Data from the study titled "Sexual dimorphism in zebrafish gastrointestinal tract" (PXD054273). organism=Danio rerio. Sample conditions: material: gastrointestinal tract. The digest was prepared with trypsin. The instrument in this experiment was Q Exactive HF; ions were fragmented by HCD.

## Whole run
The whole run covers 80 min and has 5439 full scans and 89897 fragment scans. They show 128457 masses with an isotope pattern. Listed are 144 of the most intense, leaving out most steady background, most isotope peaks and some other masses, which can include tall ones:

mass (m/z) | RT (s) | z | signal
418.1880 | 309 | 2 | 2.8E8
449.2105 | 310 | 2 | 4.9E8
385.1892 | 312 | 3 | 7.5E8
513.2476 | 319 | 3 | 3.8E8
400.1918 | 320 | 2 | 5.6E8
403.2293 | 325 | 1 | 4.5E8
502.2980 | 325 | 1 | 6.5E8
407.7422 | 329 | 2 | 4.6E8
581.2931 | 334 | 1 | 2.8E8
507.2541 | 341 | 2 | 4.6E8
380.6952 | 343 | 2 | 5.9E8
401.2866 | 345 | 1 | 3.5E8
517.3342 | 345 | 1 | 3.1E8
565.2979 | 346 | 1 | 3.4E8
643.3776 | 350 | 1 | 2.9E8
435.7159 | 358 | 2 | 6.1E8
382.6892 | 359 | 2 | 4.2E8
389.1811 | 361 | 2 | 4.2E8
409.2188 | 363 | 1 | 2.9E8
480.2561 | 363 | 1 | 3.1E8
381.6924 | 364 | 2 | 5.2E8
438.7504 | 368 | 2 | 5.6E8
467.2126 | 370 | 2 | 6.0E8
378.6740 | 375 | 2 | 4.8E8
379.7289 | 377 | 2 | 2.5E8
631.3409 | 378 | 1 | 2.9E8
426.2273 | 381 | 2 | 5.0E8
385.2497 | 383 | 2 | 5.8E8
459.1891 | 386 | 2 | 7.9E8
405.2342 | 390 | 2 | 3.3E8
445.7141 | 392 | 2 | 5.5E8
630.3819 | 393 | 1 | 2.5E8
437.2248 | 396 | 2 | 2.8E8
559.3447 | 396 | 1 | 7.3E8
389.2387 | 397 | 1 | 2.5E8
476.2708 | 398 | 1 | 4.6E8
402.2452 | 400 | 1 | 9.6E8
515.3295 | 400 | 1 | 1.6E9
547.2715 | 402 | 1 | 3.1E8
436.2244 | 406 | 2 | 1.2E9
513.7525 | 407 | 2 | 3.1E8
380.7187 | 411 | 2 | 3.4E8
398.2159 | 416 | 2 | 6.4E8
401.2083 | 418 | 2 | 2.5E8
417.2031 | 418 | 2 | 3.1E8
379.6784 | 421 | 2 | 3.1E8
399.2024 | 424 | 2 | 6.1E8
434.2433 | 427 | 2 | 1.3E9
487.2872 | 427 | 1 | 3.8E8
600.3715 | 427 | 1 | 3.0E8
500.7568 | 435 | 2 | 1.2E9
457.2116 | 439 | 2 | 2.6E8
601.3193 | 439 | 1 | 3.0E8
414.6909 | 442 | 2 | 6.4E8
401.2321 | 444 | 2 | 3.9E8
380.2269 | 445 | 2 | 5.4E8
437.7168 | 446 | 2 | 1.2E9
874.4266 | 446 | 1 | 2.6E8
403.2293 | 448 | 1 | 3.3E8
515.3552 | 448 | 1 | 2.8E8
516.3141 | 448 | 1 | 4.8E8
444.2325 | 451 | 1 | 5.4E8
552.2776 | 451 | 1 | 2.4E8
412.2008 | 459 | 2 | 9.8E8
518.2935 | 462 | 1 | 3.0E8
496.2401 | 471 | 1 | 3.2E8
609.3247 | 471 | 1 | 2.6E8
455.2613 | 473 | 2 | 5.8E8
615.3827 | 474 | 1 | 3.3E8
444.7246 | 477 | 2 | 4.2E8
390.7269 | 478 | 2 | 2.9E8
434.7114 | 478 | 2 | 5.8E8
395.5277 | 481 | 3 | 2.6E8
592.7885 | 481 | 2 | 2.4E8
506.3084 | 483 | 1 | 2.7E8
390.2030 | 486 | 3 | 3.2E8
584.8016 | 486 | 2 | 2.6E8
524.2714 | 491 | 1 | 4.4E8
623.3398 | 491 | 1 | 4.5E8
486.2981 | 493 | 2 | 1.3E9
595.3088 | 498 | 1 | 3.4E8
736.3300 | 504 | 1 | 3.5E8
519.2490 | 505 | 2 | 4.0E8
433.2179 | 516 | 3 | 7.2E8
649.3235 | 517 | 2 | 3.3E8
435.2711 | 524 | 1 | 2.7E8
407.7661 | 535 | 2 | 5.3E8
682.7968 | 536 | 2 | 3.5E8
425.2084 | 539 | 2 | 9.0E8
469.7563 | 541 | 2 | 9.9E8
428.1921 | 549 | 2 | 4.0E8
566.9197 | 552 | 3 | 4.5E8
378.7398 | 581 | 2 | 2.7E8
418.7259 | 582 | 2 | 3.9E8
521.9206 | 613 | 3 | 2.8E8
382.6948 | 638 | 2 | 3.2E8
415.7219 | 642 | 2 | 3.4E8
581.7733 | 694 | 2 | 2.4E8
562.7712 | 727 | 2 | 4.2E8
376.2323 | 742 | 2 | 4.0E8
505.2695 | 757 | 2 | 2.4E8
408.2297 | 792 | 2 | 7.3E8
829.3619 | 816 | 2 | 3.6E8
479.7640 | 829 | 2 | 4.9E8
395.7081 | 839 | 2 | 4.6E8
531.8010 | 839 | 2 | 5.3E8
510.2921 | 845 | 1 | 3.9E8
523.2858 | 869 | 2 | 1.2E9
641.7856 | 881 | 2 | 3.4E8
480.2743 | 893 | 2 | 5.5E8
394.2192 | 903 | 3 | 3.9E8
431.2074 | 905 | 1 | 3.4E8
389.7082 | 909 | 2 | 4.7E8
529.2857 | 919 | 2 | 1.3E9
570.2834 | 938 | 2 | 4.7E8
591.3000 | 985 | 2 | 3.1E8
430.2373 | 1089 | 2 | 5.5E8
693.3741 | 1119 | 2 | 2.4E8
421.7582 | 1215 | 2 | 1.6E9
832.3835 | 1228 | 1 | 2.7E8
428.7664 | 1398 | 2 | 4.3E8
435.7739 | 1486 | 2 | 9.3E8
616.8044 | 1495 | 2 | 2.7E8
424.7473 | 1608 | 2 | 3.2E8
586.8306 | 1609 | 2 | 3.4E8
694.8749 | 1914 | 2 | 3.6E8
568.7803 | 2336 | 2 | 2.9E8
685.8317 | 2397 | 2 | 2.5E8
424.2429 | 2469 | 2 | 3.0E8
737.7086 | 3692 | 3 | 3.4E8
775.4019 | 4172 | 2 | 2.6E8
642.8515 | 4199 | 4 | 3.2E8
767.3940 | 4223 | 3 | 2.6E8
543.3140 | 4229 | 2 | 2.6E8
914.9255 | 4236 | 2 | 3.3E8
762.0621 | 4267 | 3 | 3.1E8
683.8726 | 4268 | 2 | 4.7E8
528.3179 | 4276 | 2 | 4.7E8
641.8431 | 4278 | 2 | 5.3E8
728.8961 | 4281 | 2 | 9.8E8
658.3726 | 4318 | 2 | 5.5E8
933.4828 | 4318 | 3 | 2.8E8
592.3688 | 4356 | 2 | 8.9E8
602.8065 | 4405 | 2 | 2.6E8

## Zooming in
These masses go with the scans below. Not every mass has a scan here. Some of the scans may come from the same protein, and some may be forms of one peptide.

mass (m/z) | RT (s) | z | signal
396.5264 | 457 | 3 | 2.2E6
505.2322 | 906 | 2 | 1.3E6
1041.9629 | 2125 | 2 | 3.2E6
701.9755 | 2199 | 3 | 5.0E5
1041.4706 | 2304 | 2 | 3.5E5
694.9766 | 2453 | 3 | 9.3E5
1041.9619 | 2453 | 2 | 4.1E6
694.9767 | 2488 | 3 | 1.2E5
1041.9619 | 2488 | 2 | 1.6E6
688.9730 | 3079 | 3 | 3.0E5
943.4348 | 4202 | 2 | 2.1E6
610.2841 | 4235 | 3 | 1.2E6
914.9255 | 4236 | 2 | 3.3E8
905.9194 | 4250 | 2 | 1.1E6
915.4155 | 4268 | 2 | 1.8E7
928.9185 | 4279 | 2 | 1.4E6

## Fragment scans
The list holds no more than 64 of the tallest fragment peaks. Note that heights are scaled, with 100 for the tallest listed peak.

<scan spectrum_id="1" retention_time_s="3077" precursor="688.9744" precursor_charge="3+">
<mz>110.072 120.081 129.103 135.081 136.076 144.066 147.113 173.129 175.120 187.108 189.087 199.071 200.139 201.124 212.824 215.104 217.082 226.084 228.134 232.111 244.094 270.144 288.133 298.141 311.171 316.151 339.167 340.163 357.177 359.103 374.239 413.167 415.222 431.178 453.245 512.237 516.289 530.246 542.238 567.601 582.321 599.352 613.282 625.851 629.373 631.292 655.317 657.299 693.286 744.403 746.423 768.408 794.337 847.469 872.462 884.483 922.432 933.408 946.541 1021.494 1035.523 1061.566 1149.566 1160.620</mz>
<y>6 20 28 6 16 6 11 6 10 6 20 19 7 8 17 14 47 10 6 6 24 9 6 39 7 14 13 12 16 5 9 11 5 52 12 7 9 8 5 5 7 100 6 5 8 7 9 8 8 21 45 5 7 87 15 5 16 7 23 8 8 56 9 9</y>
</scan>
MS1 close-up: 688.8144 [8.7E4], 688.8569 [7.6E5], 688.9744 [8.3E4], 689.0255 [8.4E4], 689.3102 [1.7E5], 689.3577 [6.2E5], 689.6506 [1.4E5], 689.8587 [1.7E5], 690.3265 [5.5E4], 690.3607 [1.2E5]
Leading candidate: C(+57.02)N(-17.03)TGSGNIENYQDINQVR
Reliability: 0.25
Other contenders: C(+57.02)NTGSGN(-17.03)IENYQDINQVR (confidence 0.10)
Assigned peaks, assuming the first:
y6	744.403
Y immonium	136.076
y7	872.462
y1	175.120
y9	1149.566
y4	516.289
y5	629.373
y8	1035.523
y10-NH3 2+	631.292
b3	359.103

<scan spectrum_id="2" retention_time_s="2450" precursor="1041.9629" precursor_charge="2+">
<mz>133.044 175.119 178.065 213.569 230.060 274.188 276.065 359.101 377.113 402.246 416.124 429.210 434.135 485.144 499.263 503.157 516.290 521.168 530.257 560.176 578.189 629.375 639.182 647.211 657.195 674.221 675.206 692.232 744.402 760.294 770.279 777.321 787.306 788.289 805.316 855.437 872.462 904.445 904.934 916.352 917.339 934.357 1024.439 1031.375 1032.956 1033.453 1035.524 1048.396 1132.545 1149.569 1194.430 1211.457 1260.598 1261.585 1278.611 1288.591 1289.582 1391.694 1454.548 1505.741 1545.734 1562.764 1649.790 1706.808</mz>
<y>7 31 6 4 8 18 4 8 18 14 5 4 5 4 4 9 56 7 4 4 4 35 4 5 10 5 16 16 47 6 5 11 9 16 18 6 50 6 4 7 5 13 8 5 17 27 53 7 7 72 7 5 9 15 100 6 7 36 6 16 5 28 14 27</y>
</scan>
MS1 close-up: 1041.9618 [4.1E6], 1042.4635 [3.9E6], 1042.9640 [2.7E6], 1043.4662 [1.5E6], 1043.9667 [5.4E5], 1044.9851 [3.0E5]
Leading candidate: C(+57.02)N(+0.98)TGSGNIENYQDINQVR
Reliability: 0.99
Assigned peaks:
y10	1278.611
y9	1149.569
y4	516.290
y8	1035.524
y7	872.462
y6	744.402
y11	1391.694
y5	629.375
y1	175.119
y13	1562.764
parent-NH3 2+	1033.453
y15	1706.808
b8	805.316
b3	377.113
y2	274.188
parent-H2O 2+	1032.956
b8-NH3	788.289
b7	692.232
y12	1505.741
b7-NH3	675.206
y10-NH3	1261.585
y14	1649.790
y3	402.246
b9	934.357
a8	777.321
b8-H2O	787.306
y10-H2O	1260.598
b5-H2O	503.157
b3-H2O	359.101
b10	1048.396
a1	133.044
y9-NH3	1132.545
b11-NH3	1194.430
b5	521.168
b9-H2O	916.352
b13	1454.548
y7-NH3	855.437
b4	434.135
b9-NH3	917.339
b11	1211.457
b7-H2O	674.221
y13-NH3	1545.734
b10-NH3	1031.375
b4-H2O	416.124
b6-H2O	560.176
b2	276.065
b6	578.189
y4-NH3	499.263

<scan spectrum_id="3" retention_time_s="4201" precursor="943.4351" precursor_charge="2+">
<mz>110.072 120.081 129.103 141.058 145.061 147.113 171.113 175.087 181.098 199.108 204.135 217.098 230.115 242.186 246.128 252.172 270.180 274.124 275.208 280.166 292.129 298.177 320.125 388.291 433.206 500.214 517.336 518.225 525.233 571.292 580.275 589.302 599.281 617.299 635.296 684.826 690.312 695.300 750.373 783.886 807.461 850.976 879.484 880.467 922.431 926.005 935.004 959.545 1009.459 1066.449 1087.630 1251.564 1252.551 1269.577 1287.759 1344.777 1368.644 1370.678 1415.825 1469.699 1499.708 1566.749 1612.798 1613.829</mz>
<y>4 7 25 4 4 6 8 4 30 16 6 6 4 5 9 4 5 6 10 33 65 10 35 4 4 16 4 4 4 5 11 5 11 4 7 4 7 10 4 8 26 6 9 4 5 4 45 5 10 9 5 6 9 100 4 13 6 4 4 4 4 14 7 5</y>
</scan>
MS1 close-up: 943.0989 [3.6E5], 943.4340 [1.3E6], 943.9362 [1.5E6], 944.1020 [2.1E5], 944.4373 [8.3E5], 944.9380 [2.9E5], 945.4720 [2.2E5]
Leading candidate: D(+57.02)FPTVPYSNLDFNDGK
Reliability: 0.55
Other contenders: (+57.02)-DFPTVPYSNLDFNDGK (confidence 0.15)
Assigned peaks, assuming the first:
y11	1269.577
a2	292.129
b2	320.125
int(PTV-H2O)	280.166
int(PT-H2O)	181.098
y1-H2O	129.103
b4-H2O	500.214
int(PT)	199.108
y14	1566.749
y5	580.275
b5-H2O	599.281
y6	695.300
int(PTV)	298.177
y9	1009.459
y11-NH3	1252.551
y14 2+	783.886
int(PT-CO)	171.113
int(PYSNLD)	690.312
y11 2+	635.296
F immonium	120.081
y2	204.135
y1	147.113
y12	1368.644
y11-H2O	1251.564
y8	922.431
a5	589.302
b4	518.225
a1	145.061
b5	617.299
y13	1469.699
y12 2+	684.826
y4	433.206

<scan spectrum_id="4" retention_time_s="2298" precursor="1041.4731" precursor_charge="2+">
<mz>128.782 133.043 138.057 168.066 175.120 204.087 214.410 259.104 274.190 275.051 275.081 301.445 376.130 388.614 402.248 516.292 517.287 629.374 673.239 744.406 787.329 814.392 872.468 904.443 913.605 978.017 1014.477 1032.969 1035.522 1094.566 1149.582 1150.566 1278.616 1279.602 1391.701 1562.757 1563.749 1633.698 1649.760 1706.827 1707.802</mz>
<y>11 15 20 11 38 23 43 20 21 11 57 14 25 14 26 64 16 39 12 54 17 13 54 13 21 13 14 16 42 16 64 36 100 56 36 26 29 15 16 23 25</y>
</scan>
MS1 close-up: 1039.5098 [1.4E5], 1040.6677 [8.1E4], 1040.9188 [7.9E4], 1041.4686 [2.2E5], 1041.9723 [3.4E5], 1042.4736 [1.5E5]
Against scan 2, the neutral mass is about 0.98 Da lighter. Shared peaks include scan 2's y6, y7, y8, y9, y10, y11, y13 and y15. Shifted by that mass: scan 2's b2 to 275.081, b3 to 376.130.
Leading candidate: C(+57.02)NTGSGNIENYQDINQVR
Reliability: 0.99
Assigned peaks:
y10	1278.616
y9	1149.582
y4	516.292
b2	275.081
y6	744.406
y7	872.468
y8	1035.522
y5	629.374
y1	175.120
y11	1391.701
y13 iso1	1563.749
y3	402.248
y13	1562.757
b3	376.130
y15	1706.827
y2	274.190
int(SGN)	259.104
parent-NH3 2+	1032.969
a1	133.043
y16 2+	904.443
b7-H2O	673.239

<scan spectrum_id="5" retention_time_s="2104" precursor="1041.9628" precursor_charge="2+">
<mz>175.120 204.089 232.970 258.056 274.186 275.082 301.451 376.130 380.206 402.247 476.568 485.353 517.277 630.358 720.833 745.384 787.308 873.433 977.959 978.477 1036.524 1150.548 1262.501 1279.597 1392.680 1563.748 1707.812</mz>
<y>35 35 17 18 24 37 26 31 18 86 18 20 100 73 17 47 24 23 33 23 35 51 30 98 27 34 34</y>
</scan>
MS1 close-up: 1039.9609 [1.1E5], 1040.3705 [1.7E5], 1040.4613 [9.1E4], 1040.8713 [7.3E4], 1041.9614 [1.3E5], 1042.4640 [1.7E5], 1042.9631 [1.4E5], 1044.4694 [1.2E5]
The same precursor as scan 2, but 6 min earlier. A modification may sit on another residue here, which would move the fragments between the two sites. The peaks in common include that scan's y1, y2 and y3.
Leading candidate: C(+57.02)NTGSGNIENYQDIN(+0.98)QVR
Reliability: 0.95
Assigned peaks:
y4	517.277
y10	1279.597
y3	402.247
y5	630.358
y9	1150.548
y6	745.384
b2	275.082
y1	175.120
y8	1036.524
y15	1707.812
y13	1563.748
b3	376.130
y11	1392.680
b8-NH3	787.308
y2	274.186
y7	873.433
b2-NH3	258.056

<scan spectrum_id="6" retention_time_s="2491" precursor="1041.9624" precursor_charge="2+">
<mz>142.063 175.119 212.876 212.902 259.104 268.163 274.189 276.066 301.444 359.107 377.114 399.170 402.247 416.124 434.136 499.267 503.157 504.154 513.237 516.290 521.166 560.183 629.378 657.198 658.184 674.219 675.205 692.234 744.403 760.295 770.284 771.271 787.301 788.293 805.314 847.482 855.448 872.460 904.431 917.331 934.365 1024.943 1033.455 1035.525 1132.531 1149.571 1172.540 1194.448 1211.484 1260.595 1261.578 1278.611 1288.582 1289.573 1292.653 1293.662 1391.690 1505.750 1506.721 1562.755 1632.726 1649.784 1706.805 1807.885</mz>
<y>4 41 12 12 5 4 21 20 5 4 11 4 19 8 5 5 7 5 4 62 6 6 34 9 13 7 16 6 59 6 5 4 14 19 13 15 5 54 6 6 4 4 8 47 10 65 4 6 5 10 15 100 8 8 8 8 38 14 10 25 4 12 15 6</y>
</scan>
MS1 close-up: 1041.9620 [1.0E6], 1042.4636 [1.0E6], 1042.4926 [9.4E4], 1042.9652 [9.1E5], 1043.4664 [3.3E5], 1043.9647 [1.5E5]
The same precursor as scan 5, but 6 min later. A modification may sit on another residue here, which would move the fragments between the two sites. Shared peaks include scan 5's y1, y2 and y3.
Leading candidate: C(+57.02)N(+0.98)TGSGNIENYQDINQVR
Reliability: 0.99
Assigned peaks:
y10	1278.611
y9	1149.571
y4	516.290
y6	744.403
y7	872.460
y8	1035.525
y1	175.119
y11	1391.690
y5	629.378
y13	1562.755
y2	274.189
b2	276.066
b8-NH3	788.293
y3	402.247
b7-NH3	675.205
y15	1706.805
y10-NH3	1261.578
y12	1505.750
b8-H2O	787.301
b8	805.314
y14	1649.784
b3	377.114
y10-H2O	1260.595
y9-NH3	1132.531
b4-H2O	416.124
parent-NH3 2+	1033.455
b7-H2O	674.219
b5-H2O	503.157
y16 2+	904.431
b5	521.166
b7	692.234
b9-NH3	917.331
b11-NH3	1194.448
b6-H2O	560.183
y16	1807.885
y4-NH3	499.267
y7-NH3	855.448
b11	1211.484
int(SGN)	259.104
b4	434.136
b9	934.365
b3-H2O	359.107

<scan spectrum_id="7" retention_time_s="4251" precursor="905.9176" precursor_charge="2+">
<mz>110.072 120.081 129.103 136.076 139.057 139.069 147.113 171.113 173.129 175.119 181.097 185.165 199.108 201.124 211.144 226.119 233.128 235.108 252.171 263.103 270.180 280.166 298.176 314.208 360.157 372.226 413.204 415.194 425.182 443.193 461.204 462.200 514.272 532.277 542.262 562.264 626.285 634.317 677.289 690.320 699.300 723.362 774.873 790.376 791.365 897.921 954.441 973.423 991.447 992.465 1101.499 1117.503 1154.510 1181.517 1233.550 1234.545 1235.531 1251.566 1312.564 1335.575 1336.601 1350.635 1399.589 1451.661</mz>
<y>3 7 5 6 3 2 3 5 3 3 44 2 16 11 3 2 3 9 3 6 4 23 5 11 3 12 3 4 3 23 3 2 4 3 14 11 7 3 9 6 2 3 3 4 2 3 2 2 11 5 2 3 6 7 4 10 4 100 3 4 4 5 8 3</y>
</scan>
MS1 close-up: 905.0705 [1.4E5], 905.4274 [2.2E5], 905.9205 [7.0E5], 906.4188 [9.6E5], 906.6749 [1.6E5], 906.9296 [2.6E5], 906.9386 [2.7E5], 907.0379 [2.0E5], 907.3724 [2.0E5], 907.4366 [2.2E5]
Leading candidate: DFPTVPYSNLDFND(-18.01)GK
Reliability: 0.85
Assigned peaks:
y11	1251.566
int(PT-H2O)	181.097
b4-H2O	443.193
int(PTV-H2O)	280.166
int(PT)	199.108
b5-H2O	542.262
y9	991.447
y5	562.264
int(TV)	201.124
y11-NH3	1234.545
a2	235.108
y6	677.289
F immonium	120.081
y11 2+	626.285
b2	263.103
y10	1154.510
Y immonium	136.076
int(PTV)	298.176
y1-H2O	129.103
int(PT-CO)	171.113
y12	1350.635
y7	790.376
y4	415.194
y11-H2O	1233.550
int(TV-CO)	173.129
b4	461.204
y1	147.113
b3	360.157
y13	1451.661
y14 2+	774.873
int(PYSN)	462.200

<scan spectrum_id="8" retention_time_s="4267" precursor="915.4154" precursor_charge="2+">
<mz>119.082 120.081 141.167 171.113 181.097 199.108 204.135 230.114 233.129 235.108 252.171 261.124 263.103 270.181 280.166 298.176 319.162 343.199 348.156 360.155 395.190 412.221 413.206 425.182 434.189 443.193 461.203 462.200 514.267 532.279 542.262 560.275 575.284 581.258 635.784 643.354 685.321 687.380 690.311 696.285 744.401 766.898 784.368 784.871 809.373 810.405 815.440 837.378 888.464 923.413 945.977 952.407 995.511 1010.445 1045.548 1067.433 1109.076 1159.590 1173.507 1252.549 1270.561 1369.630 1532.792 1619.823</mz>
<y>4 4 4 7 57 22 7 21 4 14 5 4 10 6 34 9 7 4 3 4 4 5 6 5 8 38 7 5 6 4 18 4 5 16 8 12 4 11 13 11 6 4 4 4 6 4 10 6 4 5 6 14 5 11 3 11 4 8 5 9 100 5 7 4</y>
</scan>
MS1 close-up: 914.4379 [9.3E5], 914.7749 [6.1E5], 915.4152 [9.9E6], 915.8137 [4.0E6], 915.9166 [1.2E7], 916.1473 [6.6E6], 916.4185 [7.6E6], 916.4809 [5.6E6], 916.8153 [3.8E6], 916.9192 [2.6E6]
Compared with scan 7, this peptide measures about 19.00 Da heavier. Shared peaks include scan 7's b2, b3 and b4. Moved by the same mass: scan 7's y4 to 434.189, y5 to 581.258, y6 to 696.285, y7 to 809.373, y9 to 1010.445.
Leading candidate: DFPTVPYSNLDFN(+0.98)DGK
Reliability: 0.99
Assigned peaks:
y11	1270.561
int(PT-H2O)	181.097
b4-H2O	443.193
int(PTV-H2O)	280.166
int(PT)	199.108
b5-H2O	542.262
y5	581.258
a2	235.108
int(PYSNLD)	690.311
y9	1010.445
y6	696.285
b2	263.103
int(PTV)	298.176
y11-H2O	1252.549
y4	434.189
y11 2+	635.784
y3	319.162
y2	204.135
int(PT-CO)	171.113
b4	461.203
y7	809.373
int(PYSNL)	575.284
y12	1369.630
y8	923.413
y10	1173.507
int(PYSN)	462.200
y14 2+ iso1	784.871
a5	532.279
b3	360.155
b5	560.275
int(PY-CO)	233.129
int(PY)	261.124
F immonium	120.081
y12 2+	685.321
y14 2+	784.368
int(PYS)	348.156

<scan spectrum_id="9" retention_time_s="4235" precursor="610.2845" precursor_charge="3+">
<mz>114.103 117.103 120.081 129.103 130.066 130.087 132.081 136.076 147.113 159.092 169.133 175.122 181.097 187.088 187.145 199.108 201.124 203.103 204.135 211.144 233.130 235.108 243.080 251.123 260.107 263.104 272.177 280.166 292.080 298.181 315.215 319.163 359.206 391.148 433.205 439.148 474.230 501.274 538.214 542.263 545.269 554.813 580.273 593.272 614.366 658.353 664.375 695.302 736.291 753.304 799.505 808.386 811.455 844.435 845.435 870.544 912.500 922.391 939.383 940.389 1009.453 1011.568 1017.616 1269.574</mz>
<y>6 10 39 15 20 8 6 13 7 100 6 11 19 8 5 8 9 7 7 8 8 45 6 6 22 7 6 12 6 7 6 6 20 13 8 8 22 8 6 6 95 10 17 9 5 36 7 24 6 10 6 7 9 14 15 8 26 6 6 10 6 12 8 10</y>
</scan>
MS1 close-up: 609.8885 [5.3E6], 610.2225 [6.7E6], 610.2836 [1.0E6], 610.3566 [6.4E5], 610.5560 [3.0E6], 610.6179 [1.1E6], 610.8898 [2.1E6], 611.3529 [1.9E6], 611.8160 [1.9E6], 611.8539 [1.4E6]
Compared with scan 8, the neutral mass is about 0.98 Da lighter. The peaks in common include that scan's b2, y2 and y3. Moved by the same mass: scan 8's y4 to 433.205, y5 to 580.273, y6 to 695.302, y7 to 808.386, y9 to 1009.453.
Leading candidate: DFPTVPYSNLDFNDGK
Reliability: 0.99
Assigned peaks:
a2	235.108
F immonium	120.081
y6	695.302
y5	580.273
y1-H2O	129.103
Y immonium	136.076
y11	1269.574
y4	433.205
y1-NH3	130.087
y2	204.135
y7	808.386
b2	263.104
y1	147.113
y9	1009.453
b5-H2O	542.263
y3	319.163

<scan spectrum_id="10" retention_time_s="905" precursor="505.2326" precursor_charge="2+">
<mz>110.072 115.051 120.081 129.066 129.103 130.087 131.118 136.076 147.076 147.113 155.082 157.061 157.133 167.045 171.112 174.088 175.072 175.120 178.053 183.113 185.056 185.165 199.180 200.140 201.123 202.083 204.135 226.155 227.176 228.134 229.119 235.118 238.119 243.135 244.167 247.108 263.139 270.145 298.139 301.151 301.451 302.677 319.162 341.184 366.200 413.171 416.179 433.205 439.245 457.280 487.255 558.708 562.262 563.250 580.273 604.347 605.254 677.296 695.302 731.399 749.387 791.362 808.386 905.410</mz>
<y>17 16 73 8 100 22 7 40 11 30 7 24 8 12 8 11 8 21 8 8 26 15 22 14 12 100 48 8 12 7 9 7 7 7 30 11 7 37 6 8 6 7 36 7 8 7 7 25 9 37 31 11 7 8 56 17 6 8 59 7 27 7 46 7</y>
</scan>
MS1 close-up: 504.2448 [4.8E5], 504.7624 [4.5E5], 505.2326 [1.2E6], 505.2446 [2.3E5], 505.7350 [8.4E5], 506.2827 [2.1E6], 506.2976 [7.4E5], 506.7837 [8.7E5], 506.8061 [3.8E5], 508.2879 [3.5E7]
Against scan 9, this peptide measures about 819.38 Da lighter. Shared peaks include scan 9's y1, y2, y3, y4, y5, y6 and y7.
Leading candidate: SNLDFNDGK
Reliability: 0.99
Assigned peaks:
y1-H2O	129.103
b2	202.083
F immonium	120.081
y6	695.302
y5	580.273
y2	204.135
y7	808.386
y3	319.162
y1	147.113
b2-NH3	185.056
y4	433.205
y1-NH3	130.087
int(NL-CO)	200.140
int(LD-CO)	201.123
a2	174.088
int(LD)	229.119
y3-H2O	301.151
y6-H2O	677.296
y5-NH3	563.250
b4-NH3	413.171
y5-H2O	562.262
y8-NH3	905.410
y4-NH3	416.179
y7-NH3	791.362
int(NL)	228.134
b3-NH3	298.139

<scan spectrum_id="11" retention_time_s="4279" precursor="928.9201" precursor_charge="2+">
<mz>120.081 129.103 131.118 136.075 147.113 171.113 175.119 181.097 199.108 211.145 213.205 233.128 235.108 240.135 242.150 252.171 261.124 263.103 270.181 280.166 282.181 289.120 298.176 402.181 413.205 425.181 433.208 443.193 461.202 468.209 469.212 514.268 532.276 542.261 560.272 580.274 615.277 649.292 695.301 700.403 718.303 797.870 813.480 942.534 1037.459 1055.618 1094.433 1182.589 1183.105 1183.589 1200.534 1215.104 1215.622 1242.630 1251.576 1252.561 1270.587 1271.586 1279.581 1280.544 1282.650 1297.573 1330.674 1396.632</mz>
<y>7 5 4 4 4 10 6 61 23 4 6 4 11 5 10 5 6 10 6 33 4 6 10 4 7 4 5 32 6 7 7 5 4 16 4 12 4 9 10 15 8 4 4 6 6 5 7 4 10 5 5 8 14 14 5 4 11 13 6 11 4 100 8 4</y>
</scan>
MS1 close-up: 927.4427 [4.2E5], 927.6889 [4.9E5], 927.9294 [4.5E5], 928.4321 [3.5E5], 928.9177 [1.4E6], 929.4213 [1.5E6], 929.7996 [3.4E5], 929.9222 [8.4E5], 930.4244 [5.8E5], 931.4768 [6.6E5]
Relative to scan 9, the neutral mass is about 27.99 Da heavier. Recurring here: that scan's b2, y1, y4, y5 and y6. Shifted by that mass: scan 9's y9 to 1037.459, y11 to 1297.573.
Leading candidate: DFPTVPYS(+27.99)NLDFNDGK
Reliability: 0.85
Assigned peaks:
y11	1297.573
int(PT-H2O)	181.097
int(PTV-H2O)	280.166
b4-H2O	443.193
int(PT)	199.108
b5-H2O	542.261
y5	580.274
y11-NH3	1280.544
a2	235.108
b2	263.103
int(PT-CO)	171.113
y6	695.301
int(PTV)	298.176
y11 2+	649.292
int(PYS(+27.99)NLD)	718.303
F immonium	120.081
b4	461.202
y9	1037.459
int(PY)	261.124
y11-H2O	1279.581
y10	1200.534
y4	433.208
y1-H2O	129.103
y12	1396.632
Y immonium	136.075
y1	147.113
a5	532.276
y14 2+	797.870
b5	560.272
int(PY-CO)	233.128

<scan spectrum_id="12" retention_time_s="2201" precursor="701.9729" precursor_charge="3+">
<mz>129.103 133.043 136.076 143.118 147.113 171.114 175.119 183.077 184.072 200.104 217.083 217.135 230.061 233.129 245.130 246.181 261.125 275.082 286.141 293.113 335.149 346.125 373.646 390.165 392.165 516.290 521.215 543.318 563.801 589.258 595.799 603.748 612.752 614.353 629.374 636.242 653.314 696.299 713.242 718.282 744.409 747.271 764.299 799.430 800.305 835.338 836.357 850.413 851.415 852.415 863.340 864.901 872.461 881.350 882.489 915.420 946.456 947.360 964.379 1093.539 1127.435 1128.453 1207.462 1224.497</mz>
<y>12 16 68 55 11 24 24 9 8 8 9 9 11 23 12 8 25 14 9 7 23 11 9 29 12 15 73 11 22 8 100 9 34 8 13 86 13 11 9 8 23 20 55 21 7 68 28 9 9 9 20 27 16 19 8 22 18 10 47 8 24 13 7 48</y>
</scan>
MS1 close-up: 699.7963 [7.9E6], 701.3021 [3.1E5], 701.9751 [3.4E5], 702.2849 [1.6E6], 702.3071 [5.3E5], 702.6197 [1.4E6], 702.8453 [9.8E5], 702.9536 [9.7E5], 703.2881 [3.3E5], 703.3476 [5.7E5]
Leading candidate: C(+57.02)NTGSGNIENYQDINQVR with a sodium ion in place of a proton (+21.982 Da); the site is not settled
Reliability: 0.40
Assigned peaks:
Y immonium	136.076
y15 2+	864.901
y1	175.119
y6	744.409
y16 2+	915.420
a1	133.043
y7	872.461
y4	516.290
b2	275.082
y5	629.374
parent-NH3 3+	696.299

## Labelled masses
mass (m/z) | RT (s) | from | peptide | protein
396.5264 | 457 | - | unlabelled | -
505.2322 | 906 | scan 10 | SNLDFNDGK | amy2a
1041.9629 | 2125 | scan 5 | C(+57.02)NTGSGNIENYQDIN(+0.98)QVR | amy2a
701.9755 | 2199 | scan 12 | C(+57.02)NTGSGNIENYQDINQVR and a sodium ion in place of a proton (+21.982 Da), position not fixed by the fragments (only a guess) | amy2a, if the peptide is right
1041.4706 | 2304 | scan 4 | C(+57.02)NTGSGNIENYQDINQVR | amy2a
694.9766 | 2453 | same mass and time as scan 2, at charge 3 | C(+57.02)N(+0.98)TGSGNIENYQDINQVR | amy2a
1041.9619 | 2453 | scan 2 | C(+57.02)N(+0.98)TGSGNIENYQDINQVR | amy2a
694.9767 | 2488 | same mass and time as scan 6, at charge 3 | C(+57.02)N(+0.98)TGSGNIENYQDINQVR | amy2a
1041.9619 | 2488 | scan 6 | C(+57.02)N(+0.98)TGSGNIENYQDINQVR | amy2a
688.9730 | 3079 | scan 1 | C(+57.02)N(-17.03)TGSGNIENYQDINQVR (only a guess) | amy2a, if the peptide is right
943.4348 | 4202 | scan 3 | D(+57.02)FPTVPYSNLDFNDGK (uncertain) | amy2a, if the peptide is right
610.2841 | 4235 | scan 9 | DFPTVPYSNLDFNDGK | amy2a
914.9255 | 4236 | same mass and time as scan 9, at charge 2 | DFPTVPYSNLDFNDGK | amy2a
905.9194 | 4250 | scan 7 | DFPTVPYSNLDFND(-18.01)GK | amy2a
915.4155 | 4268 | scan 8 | DFPTVPYSNLDFN(+0.98)DGK | amy2a
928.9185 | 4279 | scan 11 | DFPTVPYS(+27.99)NLDFNDGK | amy2a

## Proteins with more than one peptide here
- Scans 2, 4, 5, 6, 7, 8, 9, 10 and 11: 3 peptides of Alpha-amylase (amy2a, Q6P5J0). These scans cover residues 140-173 of its 512 residues. Scans 1, 3 and 12 may belong here too.